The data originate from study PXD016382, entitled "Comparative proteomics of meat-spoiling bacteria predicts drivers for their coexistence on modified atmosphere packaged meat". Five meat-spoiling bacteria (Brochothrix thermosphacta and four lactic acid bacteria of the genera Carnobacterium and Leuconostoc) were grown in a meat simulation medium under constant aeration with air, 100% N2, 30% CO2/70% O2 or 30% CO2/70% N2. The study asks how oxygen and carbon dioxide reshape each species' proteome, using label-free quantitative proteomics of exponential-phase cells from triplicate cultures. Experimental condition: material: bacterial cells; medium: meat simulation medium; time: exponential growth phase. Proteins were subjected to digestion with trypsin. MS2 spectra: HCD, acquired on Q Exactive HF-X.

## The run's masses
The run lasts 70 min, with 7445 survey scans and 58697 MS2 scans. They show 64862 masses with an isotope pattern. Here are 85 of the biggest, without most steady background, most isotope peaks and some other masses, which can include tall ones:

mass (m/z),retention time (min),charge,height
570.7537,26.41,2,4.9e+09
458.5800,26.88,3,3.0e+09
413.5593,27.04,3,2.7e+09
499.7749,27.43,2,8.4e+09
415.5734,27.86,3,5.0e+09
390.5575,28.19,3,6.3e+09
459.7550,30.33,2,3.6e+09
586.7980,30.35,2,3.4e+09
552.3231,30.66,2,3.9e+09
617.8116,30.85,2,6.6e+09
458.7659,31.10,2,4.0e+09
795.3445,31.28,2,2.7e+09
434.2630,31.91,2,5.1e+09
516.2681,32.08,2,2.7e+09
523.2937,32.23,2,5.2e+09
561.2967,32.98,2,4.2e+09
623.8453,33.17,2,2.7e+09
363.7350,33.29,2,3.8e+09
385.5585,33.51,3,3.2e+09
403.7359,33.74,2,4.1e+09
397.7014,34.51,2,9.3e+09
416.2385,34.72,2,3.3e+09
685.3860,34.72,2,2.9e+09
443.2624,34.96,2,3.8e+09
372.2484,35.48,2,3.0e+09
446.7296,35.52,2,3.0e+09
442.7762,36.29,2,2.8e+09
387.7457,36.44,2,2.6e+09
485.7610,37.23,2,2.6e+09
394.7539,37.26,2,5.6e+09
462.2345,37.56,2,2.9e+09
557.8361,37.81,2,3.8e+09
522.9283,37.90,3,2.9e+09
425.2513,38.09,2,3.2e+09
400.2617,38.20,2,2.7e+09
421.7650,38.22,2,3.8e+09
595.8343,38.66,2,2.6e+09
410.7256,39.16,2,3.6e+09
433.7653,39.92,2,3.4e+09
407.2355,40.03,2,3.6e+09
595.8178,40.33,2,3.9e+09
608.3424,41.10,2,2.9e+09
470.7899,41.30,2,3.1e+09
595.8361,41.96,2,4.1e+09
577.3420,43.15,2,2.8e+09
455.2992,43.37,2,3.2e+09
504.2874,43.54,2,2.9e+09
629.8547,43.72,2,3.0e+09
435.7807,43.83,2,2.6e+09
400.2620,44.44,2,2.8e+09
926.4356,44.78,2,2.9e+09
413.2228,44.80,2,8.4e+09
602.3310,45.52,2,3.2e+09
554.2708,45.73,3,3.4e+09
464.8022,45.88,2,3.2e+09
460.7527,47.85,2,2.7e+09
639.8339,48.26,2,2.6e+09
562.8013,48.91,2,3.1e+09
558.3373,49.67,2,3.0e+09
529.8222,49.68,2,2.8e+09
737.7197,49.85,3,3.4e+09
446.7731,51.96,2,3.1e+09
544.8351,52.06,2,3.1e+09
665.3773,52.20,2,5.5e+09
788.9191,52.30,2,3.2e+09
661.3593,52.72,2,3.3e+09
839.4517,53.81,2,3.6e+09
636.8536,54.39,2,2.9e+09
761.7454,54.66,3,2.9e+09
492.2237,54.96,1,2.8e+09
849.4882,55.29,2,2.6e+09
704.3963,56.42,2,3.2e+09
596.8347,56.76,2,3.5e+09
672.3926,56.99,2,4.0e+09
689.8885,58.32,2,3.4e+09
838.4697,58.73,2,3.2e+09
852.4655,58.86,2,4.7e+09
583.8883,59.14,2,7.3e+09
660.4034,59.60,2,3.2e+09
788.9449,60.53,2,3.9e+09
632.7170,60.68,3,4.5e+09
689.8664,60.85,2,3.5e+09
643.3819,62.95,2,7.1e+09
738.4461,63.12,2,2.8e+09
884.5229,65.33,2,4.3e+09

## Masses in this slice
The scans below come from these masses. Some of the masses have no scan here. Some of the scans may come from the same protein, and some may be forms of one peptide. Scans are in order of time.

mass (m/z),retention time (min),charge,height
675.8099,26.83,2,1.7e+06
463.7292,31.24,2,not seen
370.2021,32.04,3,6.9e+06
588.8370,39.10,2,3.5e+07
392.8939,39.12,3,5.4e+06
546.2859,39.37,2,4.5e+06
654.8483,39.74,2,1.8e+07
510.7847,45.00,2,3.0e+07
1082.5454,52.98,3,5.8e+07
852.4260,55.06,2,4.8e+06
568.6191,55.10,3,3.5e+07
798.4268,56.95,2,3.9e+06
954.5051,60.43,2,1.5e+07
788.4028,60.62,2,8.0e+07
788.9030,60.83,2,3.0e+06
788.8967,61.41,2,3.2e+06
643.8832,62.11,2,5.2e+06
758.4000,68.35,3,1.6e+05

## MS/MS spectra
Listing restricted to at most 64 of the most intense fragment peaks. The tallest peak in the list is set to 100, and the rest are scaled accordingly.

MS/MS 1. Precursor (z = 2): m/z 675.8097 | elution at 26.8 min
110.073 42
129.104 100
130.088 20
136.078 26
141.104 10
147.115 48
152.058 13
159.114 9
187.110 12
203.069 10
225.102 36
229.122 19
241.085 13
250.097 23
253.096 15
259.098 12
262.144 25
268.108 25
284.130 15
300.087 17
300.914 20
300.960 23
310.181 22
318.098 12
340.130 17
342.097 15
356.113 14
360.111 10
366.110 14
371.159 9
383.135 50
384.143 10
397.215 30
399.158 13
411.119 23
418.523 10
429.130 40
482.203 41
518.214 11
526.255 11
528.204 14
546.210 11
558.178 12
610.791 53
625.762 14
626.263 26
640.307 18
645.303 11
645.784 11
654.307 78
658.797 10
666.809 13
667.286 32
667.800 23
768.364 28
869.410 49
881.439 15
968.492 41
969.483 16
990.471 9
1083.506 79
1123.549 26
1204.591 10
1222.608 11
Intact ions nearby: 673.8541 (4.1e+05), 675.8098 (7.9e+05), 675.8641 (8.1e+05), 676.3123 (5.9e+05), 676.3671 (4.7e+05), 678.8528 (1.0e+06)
Best candidate: [Carbamyl]-SHDVTNQESYK (90%)
Protein: Glucose-6-phosphate 1-dehydrogenase (zwf, A0A1D2LZM3)
Assignments: 147.115 is y1 +K, 310.181 is y2 +Y, 397.215 is y3 +S, 526.255 is y4 +E, 654.307 is y5 +Q, 768.364 is y6 +N, 869.410 is y7 +T, 968.492 is y8 +V, 1083.506 is y9 +D, 610.791 is y10^2+ +H, 268.108 is b2 +[Carbamyl]-SH, 383.135 is b3 +D, 482.203 is b4 +V, 129.104 is y1-H2O, 130.088 is y1-NH3, 250.097 is b2-H2O, 666.809 is prec-H2O^2+, 667.286 is prec-NH3^2+, 225.102 is internal HD-CO, 253.096 is internal HD, 110.073 is imm. H, 136.078 is imm. Y

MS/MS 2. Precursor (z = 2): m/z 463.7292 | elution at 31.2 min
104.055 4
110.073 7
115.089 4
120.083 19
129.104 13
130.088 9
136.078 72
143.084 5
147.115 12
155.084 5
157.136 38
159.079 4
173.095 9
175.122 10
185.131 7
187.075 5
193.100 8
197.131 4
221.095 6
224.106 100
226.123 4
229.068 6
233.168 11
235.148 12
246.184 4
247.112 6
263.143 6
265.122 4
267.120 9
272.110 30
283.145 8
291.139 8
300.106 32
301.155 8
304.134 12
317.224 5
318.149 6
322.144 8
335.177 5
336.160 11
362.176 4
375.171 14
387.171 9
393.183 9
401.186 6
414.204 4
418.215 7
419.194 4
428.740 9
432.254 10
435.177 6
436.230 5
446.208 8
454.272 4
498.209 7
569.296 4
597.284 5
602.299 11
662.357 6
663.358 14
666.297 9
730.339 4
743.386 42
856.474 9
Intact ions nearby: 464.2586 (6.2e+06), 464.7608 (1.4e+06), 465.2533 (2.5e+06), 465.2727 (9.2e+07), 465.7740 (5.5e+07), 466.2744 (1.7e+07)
Best candidate: LFNETM[Oxidation]R (80%); or other (20%)
Protein: Uncharacterized protein (CNY62_03800, A0A1D2LQ36), if the peptide is right
Assignments: 175.122 is y1 +R, 666.297 is y5, 233.168 is a2, 104.055 is imm. M, 120.083 is imm. F

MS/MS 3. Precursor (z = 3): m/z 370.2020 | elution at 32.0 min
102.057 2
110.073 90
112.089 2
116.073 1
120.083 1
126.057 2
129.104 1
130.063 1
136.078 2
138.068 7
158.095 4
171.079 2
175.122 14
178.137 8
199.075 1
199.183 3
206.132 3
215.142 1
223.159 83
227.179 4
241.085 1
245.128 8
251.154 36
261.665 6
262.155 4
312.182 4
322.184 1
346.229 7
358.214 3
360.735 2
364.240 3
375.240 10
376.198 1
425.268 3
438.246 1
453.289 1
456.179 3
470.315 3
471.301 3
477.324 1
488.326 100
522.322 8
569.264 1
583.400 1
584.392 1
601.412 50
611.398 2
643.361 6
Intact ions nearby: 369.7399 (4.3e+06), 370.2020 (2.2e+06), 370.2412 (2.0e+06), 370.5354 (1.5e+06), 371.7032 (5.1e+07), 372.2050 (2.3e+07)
Best candidate: QSEELPLHR (99%)
Protein: Uncharacterized protein (CNY62_03800, A0A1D2LQ36)
Assignments: 175.122 is y1 +R, 312.182 is y2 +H, 425.268 is y3 +L, 522.322 is y4 +P, 261.665 is y4^2+, 158.095 is y1-NH3, 438.246 is y7-H2O^2+, 199.075 is b2-NH3, 456.179 is b4-H2O, 569.264 is b5-H2O, 102.057 is imm. E, 110.073 is imm. H, 112.089 is imm. R-NH3

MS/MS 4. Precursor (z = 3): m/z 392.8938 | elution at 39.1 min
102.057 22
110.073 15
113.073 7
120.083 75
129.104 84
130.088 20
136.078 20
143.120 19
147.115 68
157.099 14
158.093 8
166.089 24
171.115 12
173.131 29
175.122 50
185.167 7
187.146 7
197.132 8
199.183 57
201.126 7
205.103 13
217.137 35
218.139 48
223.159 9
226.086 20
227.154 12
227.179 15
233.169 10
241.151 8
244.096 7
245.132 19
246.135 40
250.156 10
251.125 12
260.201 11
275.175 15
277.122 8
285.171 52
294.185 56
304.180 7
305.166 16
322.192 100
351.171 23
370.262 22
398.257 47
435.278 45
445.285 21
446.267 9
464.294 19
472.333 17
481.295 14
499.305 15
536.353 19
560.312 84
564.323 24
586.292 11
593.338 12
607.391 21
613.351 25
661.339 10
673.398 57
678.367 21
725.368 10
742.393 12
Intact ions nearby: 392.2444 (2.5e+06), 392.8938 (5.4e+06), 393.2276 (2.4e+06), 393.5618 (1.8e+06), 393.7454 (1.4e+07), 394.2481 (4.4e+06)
Best candidate: RQLTNELFR (99%)
Protein: Glucose-6-phosphate 1-dehydrogenase (zwf, A0A1D2LZM3)
Assignments: 175.122 is y1 +R, 322.192 is y2 +F, 435.278 is y3 +L, 564.323 is y4 +E, 678.367 is y5 +N, 285.171 is b2 +RQ, 398.257 is b3 +L, 499.305 is b4 +T, 250.156 is b4^2+, 613.351 is b5 +N, 742.393 is b6 +E, 158.093 is y1-NH3, 304.180 is y2-H2O, 305.166 is y2-NH3, 661.339 is y5-NH3, 481.295 is b4-H2O, 241.151 is b4-H2O^2+, 725.368 is b6-NH3, 370.262 is a3, 102.057 is imm. E, 120.083 is imm. F

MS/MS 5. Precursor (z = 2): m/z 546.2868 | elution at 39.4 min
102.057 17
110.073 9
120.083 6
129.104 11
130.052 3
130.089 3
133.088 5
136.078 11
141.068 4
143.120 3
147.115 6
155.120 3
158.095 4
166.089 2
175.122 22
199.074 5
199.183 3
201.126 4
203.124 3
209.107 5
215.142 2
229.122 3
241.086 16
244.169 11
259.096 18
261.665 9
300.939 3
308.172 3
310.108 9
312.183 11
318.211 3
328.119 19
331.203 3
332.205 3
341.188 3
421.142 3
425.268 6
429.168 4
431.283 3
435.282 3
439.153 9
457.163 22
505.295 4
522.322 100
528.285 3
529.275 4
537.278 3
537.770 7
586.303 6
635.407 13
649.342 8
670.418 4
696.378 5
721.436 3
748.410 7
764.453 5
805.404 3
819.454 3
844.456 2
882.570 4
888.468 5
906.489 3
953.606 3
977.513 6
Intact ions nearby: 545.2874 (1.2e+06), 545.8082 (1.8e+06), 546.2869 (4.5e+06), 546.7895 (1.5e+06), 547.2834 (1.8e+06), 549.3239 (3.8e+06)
Against scan 3, the neutral mass is about 17.03 Da lighter. Recurring here: scan 3's y1, y2, y3, y4 and y4^2+.
Best candidate: [Gln->pyro-Glu]-QSEELPLHR (99%)
Protein: Uncharacterized protein (CNY62_03800, A0A1D2LQ36)
Assignments: 175.122 is y1 +R, 312.183 is y2 +H, 425.268 is y3 +L, 522.322 is y4 +P, 261.665 is y4^2+, 635.407 is y5 +L, 318.211 is y5^2+, 764.453 is y6 +E, 199.074 is b2 +[Gln->pyro-Glu]-QS, 328.119 is b3 +E, 457.163 is b4 +E, 158.095 is y1-NH3, 505.295 is y4-NH3, 310.108 is b3-H2O, 439.153 is b4-H2O, 429.168 is a4, 537.278 is prec-H2O^2+, 537.770 is prec-NH3^2+, 241.086 is internal EE-H2O, 259.096 is internal EE, 102.057 is imm. E, 110.073 is imm. H

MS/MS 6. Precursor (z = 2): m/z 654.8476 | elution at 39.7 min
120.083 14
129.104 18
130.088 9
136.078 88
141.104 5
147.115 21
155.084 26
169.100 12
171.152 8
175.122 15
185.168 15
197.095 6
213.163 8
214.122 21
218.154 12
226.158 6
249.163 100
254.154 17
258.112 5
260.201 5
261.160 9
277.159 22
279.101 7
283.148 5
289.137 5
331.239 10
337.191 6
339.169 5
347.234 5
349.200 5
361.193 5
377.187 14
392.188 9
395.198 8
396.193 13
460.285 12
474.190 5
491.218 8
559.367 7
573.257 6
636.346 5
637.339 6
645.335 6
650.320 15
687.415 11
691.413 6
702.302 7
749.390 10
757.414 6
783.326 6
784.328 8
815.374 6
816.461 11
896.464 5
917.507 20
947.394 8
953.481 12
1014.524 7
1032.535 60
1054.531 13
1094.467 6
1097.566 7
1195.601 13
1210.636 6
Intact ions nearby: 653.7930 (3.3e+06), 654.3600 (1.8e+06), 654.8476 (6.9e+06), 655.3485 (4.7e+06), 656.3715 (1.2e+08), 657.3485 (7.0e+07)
Best candidate: LYDTEQVEIAK (99%)
Protein: Uncharacterized protein (CNY62_03800, A0A1D2LQ36)
Assignments: 147.115 is y1 +K, 218.154 is y2 +A, 331.239 is y3 +I, 460.285 is y4 +E, 687.415 is y6 +QV, 816.461 is y7 +E, 917.507 is y8 +T, 1032.535 is y9 +D, 1195.601 is y10 +Y, 277.159 is b2 +LY, 392.188 is b3 +D, 129.104 is y1-H2O, 130.088 is y1-NH3, 1014.524 is y9-H2O, 249.163 is a2, 258.112 is internal EQ, 279.101 is internal YD, 474.190 is internal DTEQ, 136.078 is imm. Y

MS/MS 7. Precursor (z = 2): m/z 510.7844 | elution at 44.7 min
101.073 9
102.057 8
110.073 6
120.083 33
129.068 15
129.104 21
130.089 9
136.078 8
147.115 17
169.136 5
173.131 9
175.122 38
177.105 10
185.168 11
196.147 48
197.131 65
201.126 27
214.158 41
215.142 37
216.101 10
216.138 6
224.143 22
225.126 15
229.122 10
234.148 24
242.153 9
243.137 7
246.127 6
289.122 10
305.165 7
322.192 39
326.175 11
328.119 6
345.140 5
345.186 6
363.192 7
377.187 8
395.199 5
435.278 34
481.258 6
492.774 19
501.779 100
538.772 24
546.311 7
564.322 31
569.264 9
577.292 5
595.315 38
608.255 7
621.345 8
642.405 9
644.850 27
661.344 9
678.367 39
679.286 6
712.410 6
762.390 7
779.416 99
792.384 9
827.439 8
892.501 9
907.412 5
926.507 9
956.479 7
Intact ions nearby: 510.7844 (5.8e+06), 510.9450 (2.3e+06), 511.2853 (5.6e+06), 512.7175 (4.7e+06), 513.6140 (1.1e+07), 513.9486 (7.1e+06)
Relative to scan 4, the neutral mass is about 156.11 Da lighter. Shared peaks include scan 4's y1, y2, y3, y4 and y5. Moved by the same mass: that scan's b3 to 242.153 (b2 here).
Best candidate: QLTNELFR (99%)
Protein: Glucose-6-phosphate 1-dehydrogenase (zwf, A0A1D2LZM3)
Assignments: 175.122 is y1 +R, 322.192 is y2 +F, 435.278 is y3 +L, 564.322 is y4 +E, 678.367 is y5 +N, 779.416 is y6 +T, 892.501 is y7 +L, 242.153 is b2 +QL, 305.165 is y2-NH3, 546.311 is y4-H2O, 661.344 is y5-NH3, 762.390 is y6-NH3, 224.143 is b2-H2O, 225.126 is b2-NH3, 326.175 is b3-NH3, 569.264 is b5-NH3, 101.073 is a1, 214.158 is a2, 501.779 is prec-H2O^2+, 197.131 is internal LT-H2O, 215.142 is internal LT, 216.101 is internal TN, 243.137 is internal EL, 102.057 is imm. E, 120.083 is imm. F

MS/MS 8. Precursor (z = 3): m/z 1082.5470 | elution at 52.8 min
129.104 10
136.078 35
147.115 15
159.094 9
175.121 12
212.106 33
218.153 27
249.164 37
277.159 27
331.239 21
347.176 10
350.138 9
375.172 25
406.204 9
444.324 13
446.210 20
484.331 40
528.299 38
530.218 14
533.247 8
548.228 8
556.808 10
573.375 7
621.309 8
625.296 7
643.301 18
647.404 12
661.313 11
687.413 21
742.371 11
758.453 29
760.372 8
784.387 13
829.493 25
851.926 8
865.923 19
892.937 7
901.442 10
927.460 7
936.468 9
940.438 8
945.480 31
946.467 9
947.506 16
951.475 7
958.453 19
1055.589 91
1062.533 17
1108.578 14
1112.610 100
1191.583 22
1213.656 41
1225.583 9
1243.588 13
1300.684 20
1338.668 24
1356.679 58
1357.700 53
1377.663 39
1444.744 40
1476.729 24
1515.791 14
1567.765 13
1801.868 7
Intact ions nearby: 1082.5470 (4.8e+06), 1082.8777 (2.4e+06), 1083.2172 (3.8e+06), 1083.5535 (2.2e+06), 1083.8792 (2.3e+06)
Best candidate: IYEGWATHPTSLPNYASGSTGPEAANELLAK (99%)
Protein: Glucose-6-phosphate 1-dehydrogenase (zwf, A0A1D2LZM3)
Assignments: 147.115 is y1 +K, 218.153 is y2 +A, 331.239 is y3 +L, 444.324 is y4 +L, 573.375 is y5 +E, 687.413 is y6 +N, 758.453 is y7 +A, 829.493 is y8 +A, 1055.589 is y10 +PE, 528.299 is y10^2+, 1112.610 is y11 +G, 556.808 is y11^2+, 1213.656 is y12 +T, 1300.684 is y13 +S, 1444.744 is y15 +SG, 1515.791 is y16 +A, 945.480 is y19^2+ +PNY, 277.159 is b2 +IY, 406.204 is b3 +E, 958.453 is b8, 1243.588 is b11 +PTS, 1356.679 is b12 +L, 1567.765 is b14 +PN, 784.387 is b14^2+, 865.923 is b15^2+ +Y, 1801.868 is b16 +A, 901.442 is b16^2+, 129.104 is y1-H2O, 936.468 is y19-H2O^2+, 1476.729 is y29-NH3^2+, 940.438 is b8-H2O, 1225.583 is b11-H2O, 1338.668 is b12-H2O, 892.937 is b16-NH3^2+, 249.164 is a2, 212.106 is internal PN, 350.138 is internal YEG, 375.172 is internal PNY, 446.210 is internal PNYA, 533.247 is internal PNYAS, 136.078 is imm. Y, 159.094 is imm. W

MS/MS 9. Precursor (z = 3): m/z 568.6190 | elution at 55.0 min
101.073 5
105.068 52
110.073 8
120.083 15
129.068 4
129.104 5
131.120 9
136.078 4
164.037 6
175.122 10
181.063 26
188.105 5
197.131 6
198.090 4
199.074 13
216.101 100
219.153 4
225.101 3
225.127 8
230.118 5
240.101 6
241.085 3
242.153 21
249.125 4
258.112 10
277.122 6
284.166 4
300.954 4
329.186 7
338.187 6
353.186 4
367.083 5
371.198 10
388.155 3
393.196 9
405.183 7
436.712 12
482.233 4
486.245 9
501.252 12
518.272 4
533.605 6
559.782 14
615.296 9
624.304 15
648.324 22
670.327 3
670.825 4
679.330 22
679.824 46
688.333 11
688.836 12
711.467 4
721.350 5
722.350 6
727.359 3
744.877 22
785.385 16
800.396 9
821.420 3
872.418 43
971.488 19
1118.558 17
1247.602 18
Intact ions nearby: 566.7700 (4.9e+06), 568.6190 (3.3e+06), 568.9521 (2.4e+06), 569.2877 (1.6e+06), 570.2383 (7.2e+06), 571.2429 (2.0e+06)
Best candidate: SQIQEFVSHFYYR (99%)
Protein: Glucose-6-phosphate 1-dehydrogenase (zwf, A0A1D2LZM3)
Assignments: 175.122 is y1 +R, 338.187 is y2 +Y, 501.252 is y3 +Y, 648.324 is y4 +F, 785.385 is y5 +H, 393.196 is y5^2+, 872.418 is y6 +S, 436.712 is y6^2+, 971.488 is y7 +V, 486.245 is y7^2+, 1118.558 is y8 +F, 559.782 is y8^2+, 1247.602 is y9 +E, 624.304 is y9^2+, 688.333 is y10^2+ +Q, 744.877 is y11^2+ +I, 216.101 is b2 +SQ, 329.186 is b3 +I, 615.296 is y9-H2O^2+, 679.330 is y10-H2O^2+, 679.824 is y10-NH3^2+, 800.396 is y12-NH3^2+, 198.090 is b2-H2O, 199.074 is b2-NH3, 188.105 is a2, 225.101 is internal SH, 230.118 is internal QE-CO, 240.101 is internal QE-H2O, 242.153 is internal QI, 249.125 is internal EF-CO, 258.112 is internal QE, 277.122 is internal EF, 353.186 is internal IQE-H2O, 371.198 is internal IQE, 405.183 is internal QEF, 101.073 is imm. Q, 110.073 is imm. H, 120.083 is imm. F, 136.078 is imm. Y, 688.836 is y10^2+ isotope

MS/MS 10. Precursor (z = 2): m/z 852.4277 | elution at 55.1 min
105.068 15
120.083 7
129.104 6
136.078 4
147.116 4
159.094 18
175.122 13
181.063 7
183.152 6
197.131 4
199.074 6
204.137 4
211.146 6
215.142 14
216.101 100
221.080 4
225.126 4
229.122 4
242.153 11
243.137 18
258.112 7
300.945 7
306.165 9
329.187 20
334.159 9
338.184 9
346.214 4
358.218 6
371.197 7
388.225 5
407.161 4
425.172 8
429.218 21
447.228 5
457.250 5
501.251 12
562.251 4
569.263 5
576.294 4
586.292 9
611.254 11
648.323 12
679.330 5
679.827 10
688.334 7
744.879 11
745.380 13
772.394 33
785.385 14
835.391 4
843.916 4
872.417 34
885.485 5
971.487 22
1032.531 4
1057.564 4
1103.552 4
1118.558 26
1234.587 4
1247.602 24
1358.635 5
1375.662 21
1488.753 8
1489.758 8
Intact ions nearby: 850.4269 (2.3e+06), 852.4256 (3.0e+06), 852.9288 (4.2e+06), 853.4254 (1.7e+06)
Same neutral mass as scan 9, at another charge and at about the same time. The peaks in common include scan 9's y4, y5, y6, y7, y8, y9, y10^2+ and y11^2+.
Best candidate: SQIQEFVSHFYYR (99%)
Protein: Glucose-6-phosphate 1-dehydrogenase (zwf, A0A1D2LZM3)
Assignments: 175.122 is y1 +R, 338.184 is y2 +Y, 501.251 is y3 +Y, 648.323 is y4 +F, 785.385 is y5 +H, 872.417 is y6 +S, 971.487 is y7 +V, 1118.558 is y8 +F, 1247.602 is y9 +E, 1375.662 is y10 +Q, 688.334 is y10^2+, 1488.753 is y11 +I, 744.879 is y11^2+, 216.101 is b2 +SQ, 329.187 is b3 +I, 457.250 is b4 +Q, 586.292 is b5 +E, 1358.635 is y10-NH3, 679.330 is y10-H2O^2+, 679.827 is y10-NH3^2+, 199.074 is b2-NH3, 569.263 is b5-NH3, 843.916 is prec-NH3^2+, 242.153 is internal QI, 258.112 is internal QE, 371.197 is internal IQE, 120.083 is imm. F, 136.078 is imm. Y, 745.380 is y11^2+ isotope, 1489.758 is y11 isotope

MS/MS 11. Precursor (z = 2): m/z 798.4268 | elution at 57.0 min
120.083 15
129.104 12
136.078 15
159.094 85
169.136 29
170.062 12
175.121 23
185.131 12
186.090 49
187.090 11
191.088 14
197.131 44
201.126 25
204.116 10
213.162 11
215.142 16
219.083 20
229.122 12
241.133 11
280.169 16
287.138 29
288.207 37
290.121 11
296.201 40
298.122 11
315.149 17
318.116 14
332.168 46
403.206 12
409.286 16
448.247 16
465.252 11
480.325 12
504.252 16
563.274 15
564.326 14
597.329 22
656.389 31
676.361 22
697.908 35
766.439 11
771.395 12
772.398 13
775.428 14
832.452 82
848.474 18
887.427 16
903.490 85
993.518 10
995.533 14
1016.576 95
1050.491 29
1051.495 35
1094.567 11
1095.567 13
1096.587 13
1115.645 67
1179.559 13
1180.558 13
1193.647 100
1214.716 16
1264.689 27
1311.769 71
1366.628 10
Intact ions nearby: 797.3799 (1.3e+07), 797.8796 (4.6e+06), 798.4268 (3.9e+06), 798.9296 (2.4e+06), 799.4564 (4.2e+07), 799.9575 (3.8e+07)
Best candidate: LAM[Oxidation]APTFFNEIAVR (99%)
Protein: Glucose-6-phosphate 1-dehydrogenase (zwf, A0A1D2LZM3)
Assignments: 175.121 is y1 +R, 848.474 is y7, 995.533 is y8 +F, 1096.587 is y9 +T, 1193.647 is y10 +P, 597.329 is y10^2+, 1264.689 is y11 +A, 185.131 is b2 +LA, 332.168 is b3 +M[Oxidation], 403.206 is b4 +A, 120.083 is imm. F

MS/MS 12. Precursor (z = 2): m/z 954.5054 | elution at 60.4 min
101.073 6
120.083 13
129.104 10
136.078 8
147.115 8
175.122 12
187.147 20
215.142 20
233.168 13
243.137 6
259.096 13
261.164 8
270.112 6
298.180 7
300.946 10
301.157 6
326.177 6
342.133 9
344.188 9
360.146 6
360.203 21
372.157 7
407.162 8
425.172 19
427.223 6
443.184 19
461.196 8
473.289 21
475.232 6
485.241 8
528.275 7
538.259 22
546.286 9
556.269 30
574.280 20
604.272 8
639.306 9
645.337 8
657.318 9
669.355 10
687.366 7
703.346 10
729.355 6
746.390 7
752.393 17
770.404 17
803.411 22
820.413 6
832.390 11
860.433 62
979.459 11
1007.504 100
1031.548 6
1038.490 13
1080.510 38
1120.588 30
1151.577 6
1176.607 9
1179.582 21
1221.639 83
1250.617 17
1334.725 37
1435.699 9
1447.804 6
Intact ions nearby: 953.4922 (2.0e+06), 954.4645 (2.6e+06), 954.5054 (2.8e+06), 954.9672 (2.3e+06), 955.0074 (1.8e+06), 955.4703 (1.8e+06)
Best candidate: EETTLITIFGGTGDLANR (99%)
Protein: Glucose-6-phosphate 1-dehydrogenase (zwf, A0A1D2LZM3)
Assignments: 175.122 is y1 +R, 360.203 is y3 +AN, 473.289 is y4 +L, 645.337 is y6 +GD, 746.390 is y7 +T, 803.411 is y8 +G, 860.433 is y9 +G, 1007.504 is y10 +F, 1120.588 is y11 +I, 1221.639 is y12 +T, 1334.725 is y13 +I, 1447.804 is y14 +L, 259.096 is b2 +EE, 360.146 is b3 +T, 461.196 is b4 +T, 574.280 is b5 +L, 687.366 is b6 +I, 342.133 is b3-H2O, 443.184 is b4-H2O, 556.269 is b5-H2O, 669.355 is b6-H2O, 770.404 is b7-H2O, 546.286 is a5, 187.147 is internal TL-CO, 215.142 is internal TL, 120.083 is imm. F
Apparently also in the isolation window: LFTDSLANKGEPGDTYLSMMEWNIK, 3+, precursor 954.14. Ions: 147.115 is y1, 261.164 is b2, 820.413 is y6, 1038.490 is y8, 1151.577 is y9, 1176.607 is b11

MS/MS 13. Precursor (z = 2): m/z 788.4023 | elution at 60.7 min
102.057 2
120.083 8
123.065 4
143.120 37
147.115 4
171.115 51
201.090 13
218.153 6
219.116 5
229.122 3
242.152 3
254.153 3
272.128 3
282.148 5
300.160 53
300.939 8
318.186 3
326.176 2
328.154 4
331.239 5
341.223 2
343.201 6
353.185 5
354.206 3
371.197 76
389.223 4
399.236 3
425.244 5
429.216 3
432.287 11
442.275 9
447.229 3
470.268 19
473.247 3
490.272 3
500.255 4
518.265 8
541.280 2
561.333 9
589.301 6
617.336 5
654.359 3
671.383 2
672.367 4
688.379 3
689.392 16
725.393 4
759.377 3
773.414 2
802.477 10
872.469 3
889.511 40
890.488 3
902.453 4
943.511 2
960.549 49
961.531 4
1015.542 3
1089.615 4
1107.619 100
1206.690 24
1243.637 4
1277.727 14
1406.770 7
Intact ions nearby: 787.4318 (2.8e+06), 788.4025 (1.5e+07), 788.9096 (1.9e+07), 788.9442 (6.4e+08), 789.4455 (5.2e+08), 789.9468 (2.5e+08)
Best candidate: FANPMIEALWNNR (90%)
Protein: Glucose-6-phosphate 1-dehydrogenase (zwf, A0A1D2LZM3)
Assignments: 773.414 is y6, 902.453 is y7 +E, 1015.542 is y8 +I, 1243.637 is y10 +PM, 219.116 is b2 +FA, 102.057 is imm. E, 120.083 is imm. F
Apparently also in the isolation window: AVEAVFASIQETLAK, 2+, precursor 788.94. Ions: 147.115 is y1, 171.115 is b2, 218.153 is y2, 300.160 is b3, 331.239 is y3, 371.197 is b4, 432.287 is y4, 470.268 is b5, 561.333 is y5, 617.336 is b6, 689.392 is y6, 802.477 is y7, 889.511 is y8, 960.549 is y9, 1107.619 is y10, 1206.690 is y11, 1277.727 is y12, 1406.770 is y13

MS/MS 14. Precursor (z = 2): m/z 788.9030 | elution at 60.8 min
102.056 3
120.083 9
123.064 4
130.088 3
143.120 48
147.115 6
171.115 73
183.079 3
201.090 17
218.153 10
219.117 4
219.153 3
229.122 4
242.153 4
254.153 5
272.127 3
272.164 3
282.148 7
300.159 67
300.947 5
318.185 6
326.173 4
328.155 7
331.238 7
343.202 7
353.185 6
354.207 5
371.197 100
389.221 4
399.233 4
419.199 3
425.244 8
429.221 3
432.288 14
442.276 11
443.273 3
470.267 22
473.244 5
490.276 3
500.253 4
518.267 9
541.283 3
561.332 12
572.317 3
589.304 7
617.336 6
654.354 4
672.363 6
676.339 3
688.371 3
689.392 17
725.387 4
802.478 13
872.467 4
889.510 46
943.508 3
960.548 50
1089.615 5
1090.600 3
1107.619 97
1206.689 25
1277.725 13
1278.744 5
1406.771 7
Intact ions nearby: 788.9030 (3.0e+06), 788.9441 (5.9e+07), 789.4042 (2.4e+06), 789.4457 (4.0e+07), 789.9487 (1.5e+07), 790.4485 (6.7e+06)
Best candidate: unknown

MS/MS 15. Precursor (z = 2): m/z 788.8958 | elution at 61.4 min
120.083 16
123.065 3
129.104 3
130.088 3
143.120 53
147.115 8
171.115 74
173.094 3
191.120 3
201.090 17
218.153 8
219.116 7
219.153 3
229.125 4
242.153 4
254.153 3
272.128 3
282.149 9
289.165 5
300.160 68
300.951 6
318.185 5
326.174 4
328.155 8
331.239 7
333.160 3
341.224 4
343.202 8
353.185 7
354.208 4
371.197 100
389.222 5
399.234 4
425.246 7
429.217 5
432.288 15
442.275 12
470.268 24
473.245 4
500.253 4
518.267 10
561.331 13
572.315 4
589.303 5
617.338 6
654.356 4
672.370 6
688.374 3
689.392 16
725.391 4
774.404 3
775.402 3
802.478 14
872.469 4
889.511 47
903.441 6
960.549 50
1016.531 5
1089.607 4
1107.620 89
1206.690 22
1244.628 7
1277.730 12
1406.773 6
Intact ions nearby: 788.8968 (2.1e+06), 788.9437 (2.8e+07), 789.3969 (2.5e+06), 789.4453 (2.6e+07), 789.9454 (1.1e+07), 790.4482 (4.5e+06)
Best candidate: unassigned

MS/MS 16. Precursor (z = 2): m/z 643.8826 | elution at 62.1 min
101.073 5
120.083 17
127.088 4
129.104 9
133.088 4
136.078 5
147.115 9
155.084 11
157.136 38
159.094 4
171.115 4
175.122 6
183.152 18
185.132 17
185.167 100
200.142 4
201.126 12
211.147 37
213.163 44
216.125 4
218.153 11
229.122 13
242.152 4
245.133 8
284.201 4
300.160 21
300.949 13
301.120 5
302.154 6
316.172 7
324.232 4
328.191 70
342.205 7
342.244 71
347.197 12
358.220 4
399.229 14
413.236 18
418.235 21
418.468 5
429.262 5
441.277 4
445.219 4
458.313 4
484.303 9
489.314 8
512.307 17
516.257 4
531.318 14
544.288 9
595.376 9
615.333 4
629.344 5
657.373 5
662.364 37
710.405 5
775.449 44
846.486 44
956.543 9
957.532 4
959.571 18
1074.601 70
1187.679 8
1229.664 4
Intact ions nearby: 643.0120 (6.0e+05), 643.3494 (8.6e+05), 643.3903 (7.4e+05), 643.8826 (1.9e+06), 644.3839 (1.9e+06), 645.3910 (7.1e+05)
Best candidate: VLDLAIMIAEAK (99%)
Protein: Uncharacterized protein (CNY62_03800, A0A1D2LQ36)
Assignments: 147.115 is y1 +K, 218.153 is y2 +A, 347.197 is y3 +E, 418.235 is y4 +A, 531.318 is y5 +I, 662.364 is y6 +M, 775.449 is y7 +I, 846.486 is y8 +A, 959.571 is y9 +L, 1074.601 is y10 +D, 1187.679 is y11 +L, 213.163 is b2 +VL, 328.191 is b3 +D, 441.277 is b4 +L, 129.104 is y1-H2O, 200.142 is y2-H2O, 201.126 is y2-NH3, 185.167 is a2, 229.122 is internal LD, 245.133 is internal IM, 300.160 is internal DLA, 316.172 is internal AIM, 342.205 is internal LDL, 358.220 is internal IMI, 429.262 is internal LAIM, 445.219 is internal MIAE
Apparently also in the isolation window: AIGDQLTC[Carbamidomethyl]IFVDHGLLR, 3+, precursor 643.35. Ions: 175.122 is y1, 185.132 is b2, 242.152 is b3, 458.313 is y4, 595.376 is y5, 710.405 is y6, 956.543 is y8, 1229.664 is y10

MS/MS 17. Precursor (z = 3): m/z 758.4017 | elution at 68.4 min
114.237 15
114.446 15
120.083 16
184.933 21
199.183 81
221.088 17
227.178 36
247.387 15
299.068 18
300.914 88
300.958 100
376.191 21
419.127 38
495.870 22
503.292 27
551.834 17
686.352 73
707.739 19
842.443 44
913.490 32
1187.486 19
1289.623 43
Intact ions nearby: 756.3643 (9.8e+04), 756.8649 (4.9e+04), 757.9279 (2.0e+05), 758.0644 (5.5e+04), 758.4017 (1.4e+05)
Best candidate: not identified

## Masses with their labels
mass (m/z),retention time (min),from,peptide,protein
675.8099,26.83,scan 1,[Carbamyl]-SHDVTNQESYK,zwf
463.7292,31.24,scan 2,LFNETM[Oxidation]R (uncertain),"Uncharacterized protein (A0A1D2LQ36), if the peptide is right"
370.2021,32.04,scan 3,QSEELPLHR,Uncharacterized protein (A0A1D2LQ36)
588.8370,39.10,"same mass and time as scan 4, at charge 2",RQLTNELFR,zwf
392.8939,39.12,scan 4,RQLTNELFR,zwf
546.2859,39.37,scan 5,[Gln->pyro-Glu]-QSEELPLHR,Uncharacterized protein (A0A1D2LQ36)
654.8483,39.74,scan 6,LYDTEQVEIAK,Uncharacterized protein (A0A1D2LQ36)
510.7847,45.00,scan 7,QLTNELFR,zwf
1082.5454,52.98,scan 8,IYEGWATHPTSLPNYASGSTGPEAANELLAK,zwf
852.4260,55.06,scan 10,SQIQEFVSHFYYR,zwf
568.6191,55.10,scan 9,SQIQEFVSHFYYR,zwf
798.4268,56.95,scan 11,LAM[Oxidation]APTFFNEIAVR,zwf
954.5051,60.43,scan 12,EETTLITIFGGTGDLANR,zwf
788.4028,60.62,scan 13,FANPMIEALWNNR,zwf
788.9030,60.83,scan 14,unlabelled,-
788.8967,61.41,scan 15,unlabelled,-
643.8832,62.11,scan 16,VLDLAIMIAEAK,Uncharacterized protein (A0A1D2LQ36)
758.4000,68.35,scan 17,unlabelled,-

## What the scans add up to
- Scans 1, 4, 7, 8, 9, 10, 11, 12 and 13: 8 peptides of Glucose-6-phosphate 1-dehydrogenase (zwf, A0A1D2LZM3). These scans cover residues 6-23, 50-58, 72-95, 118-131, 195-207 and 450-480 of its 489 residues.
- Scans 3, 5, 6 and 16: 3 peptides of Uncharacterized protein (CNY62_03800, A0A1D2LQ36). These scans cover residues 65-85 and 97-107 of its 159 residues. Scan 2 may belong here too.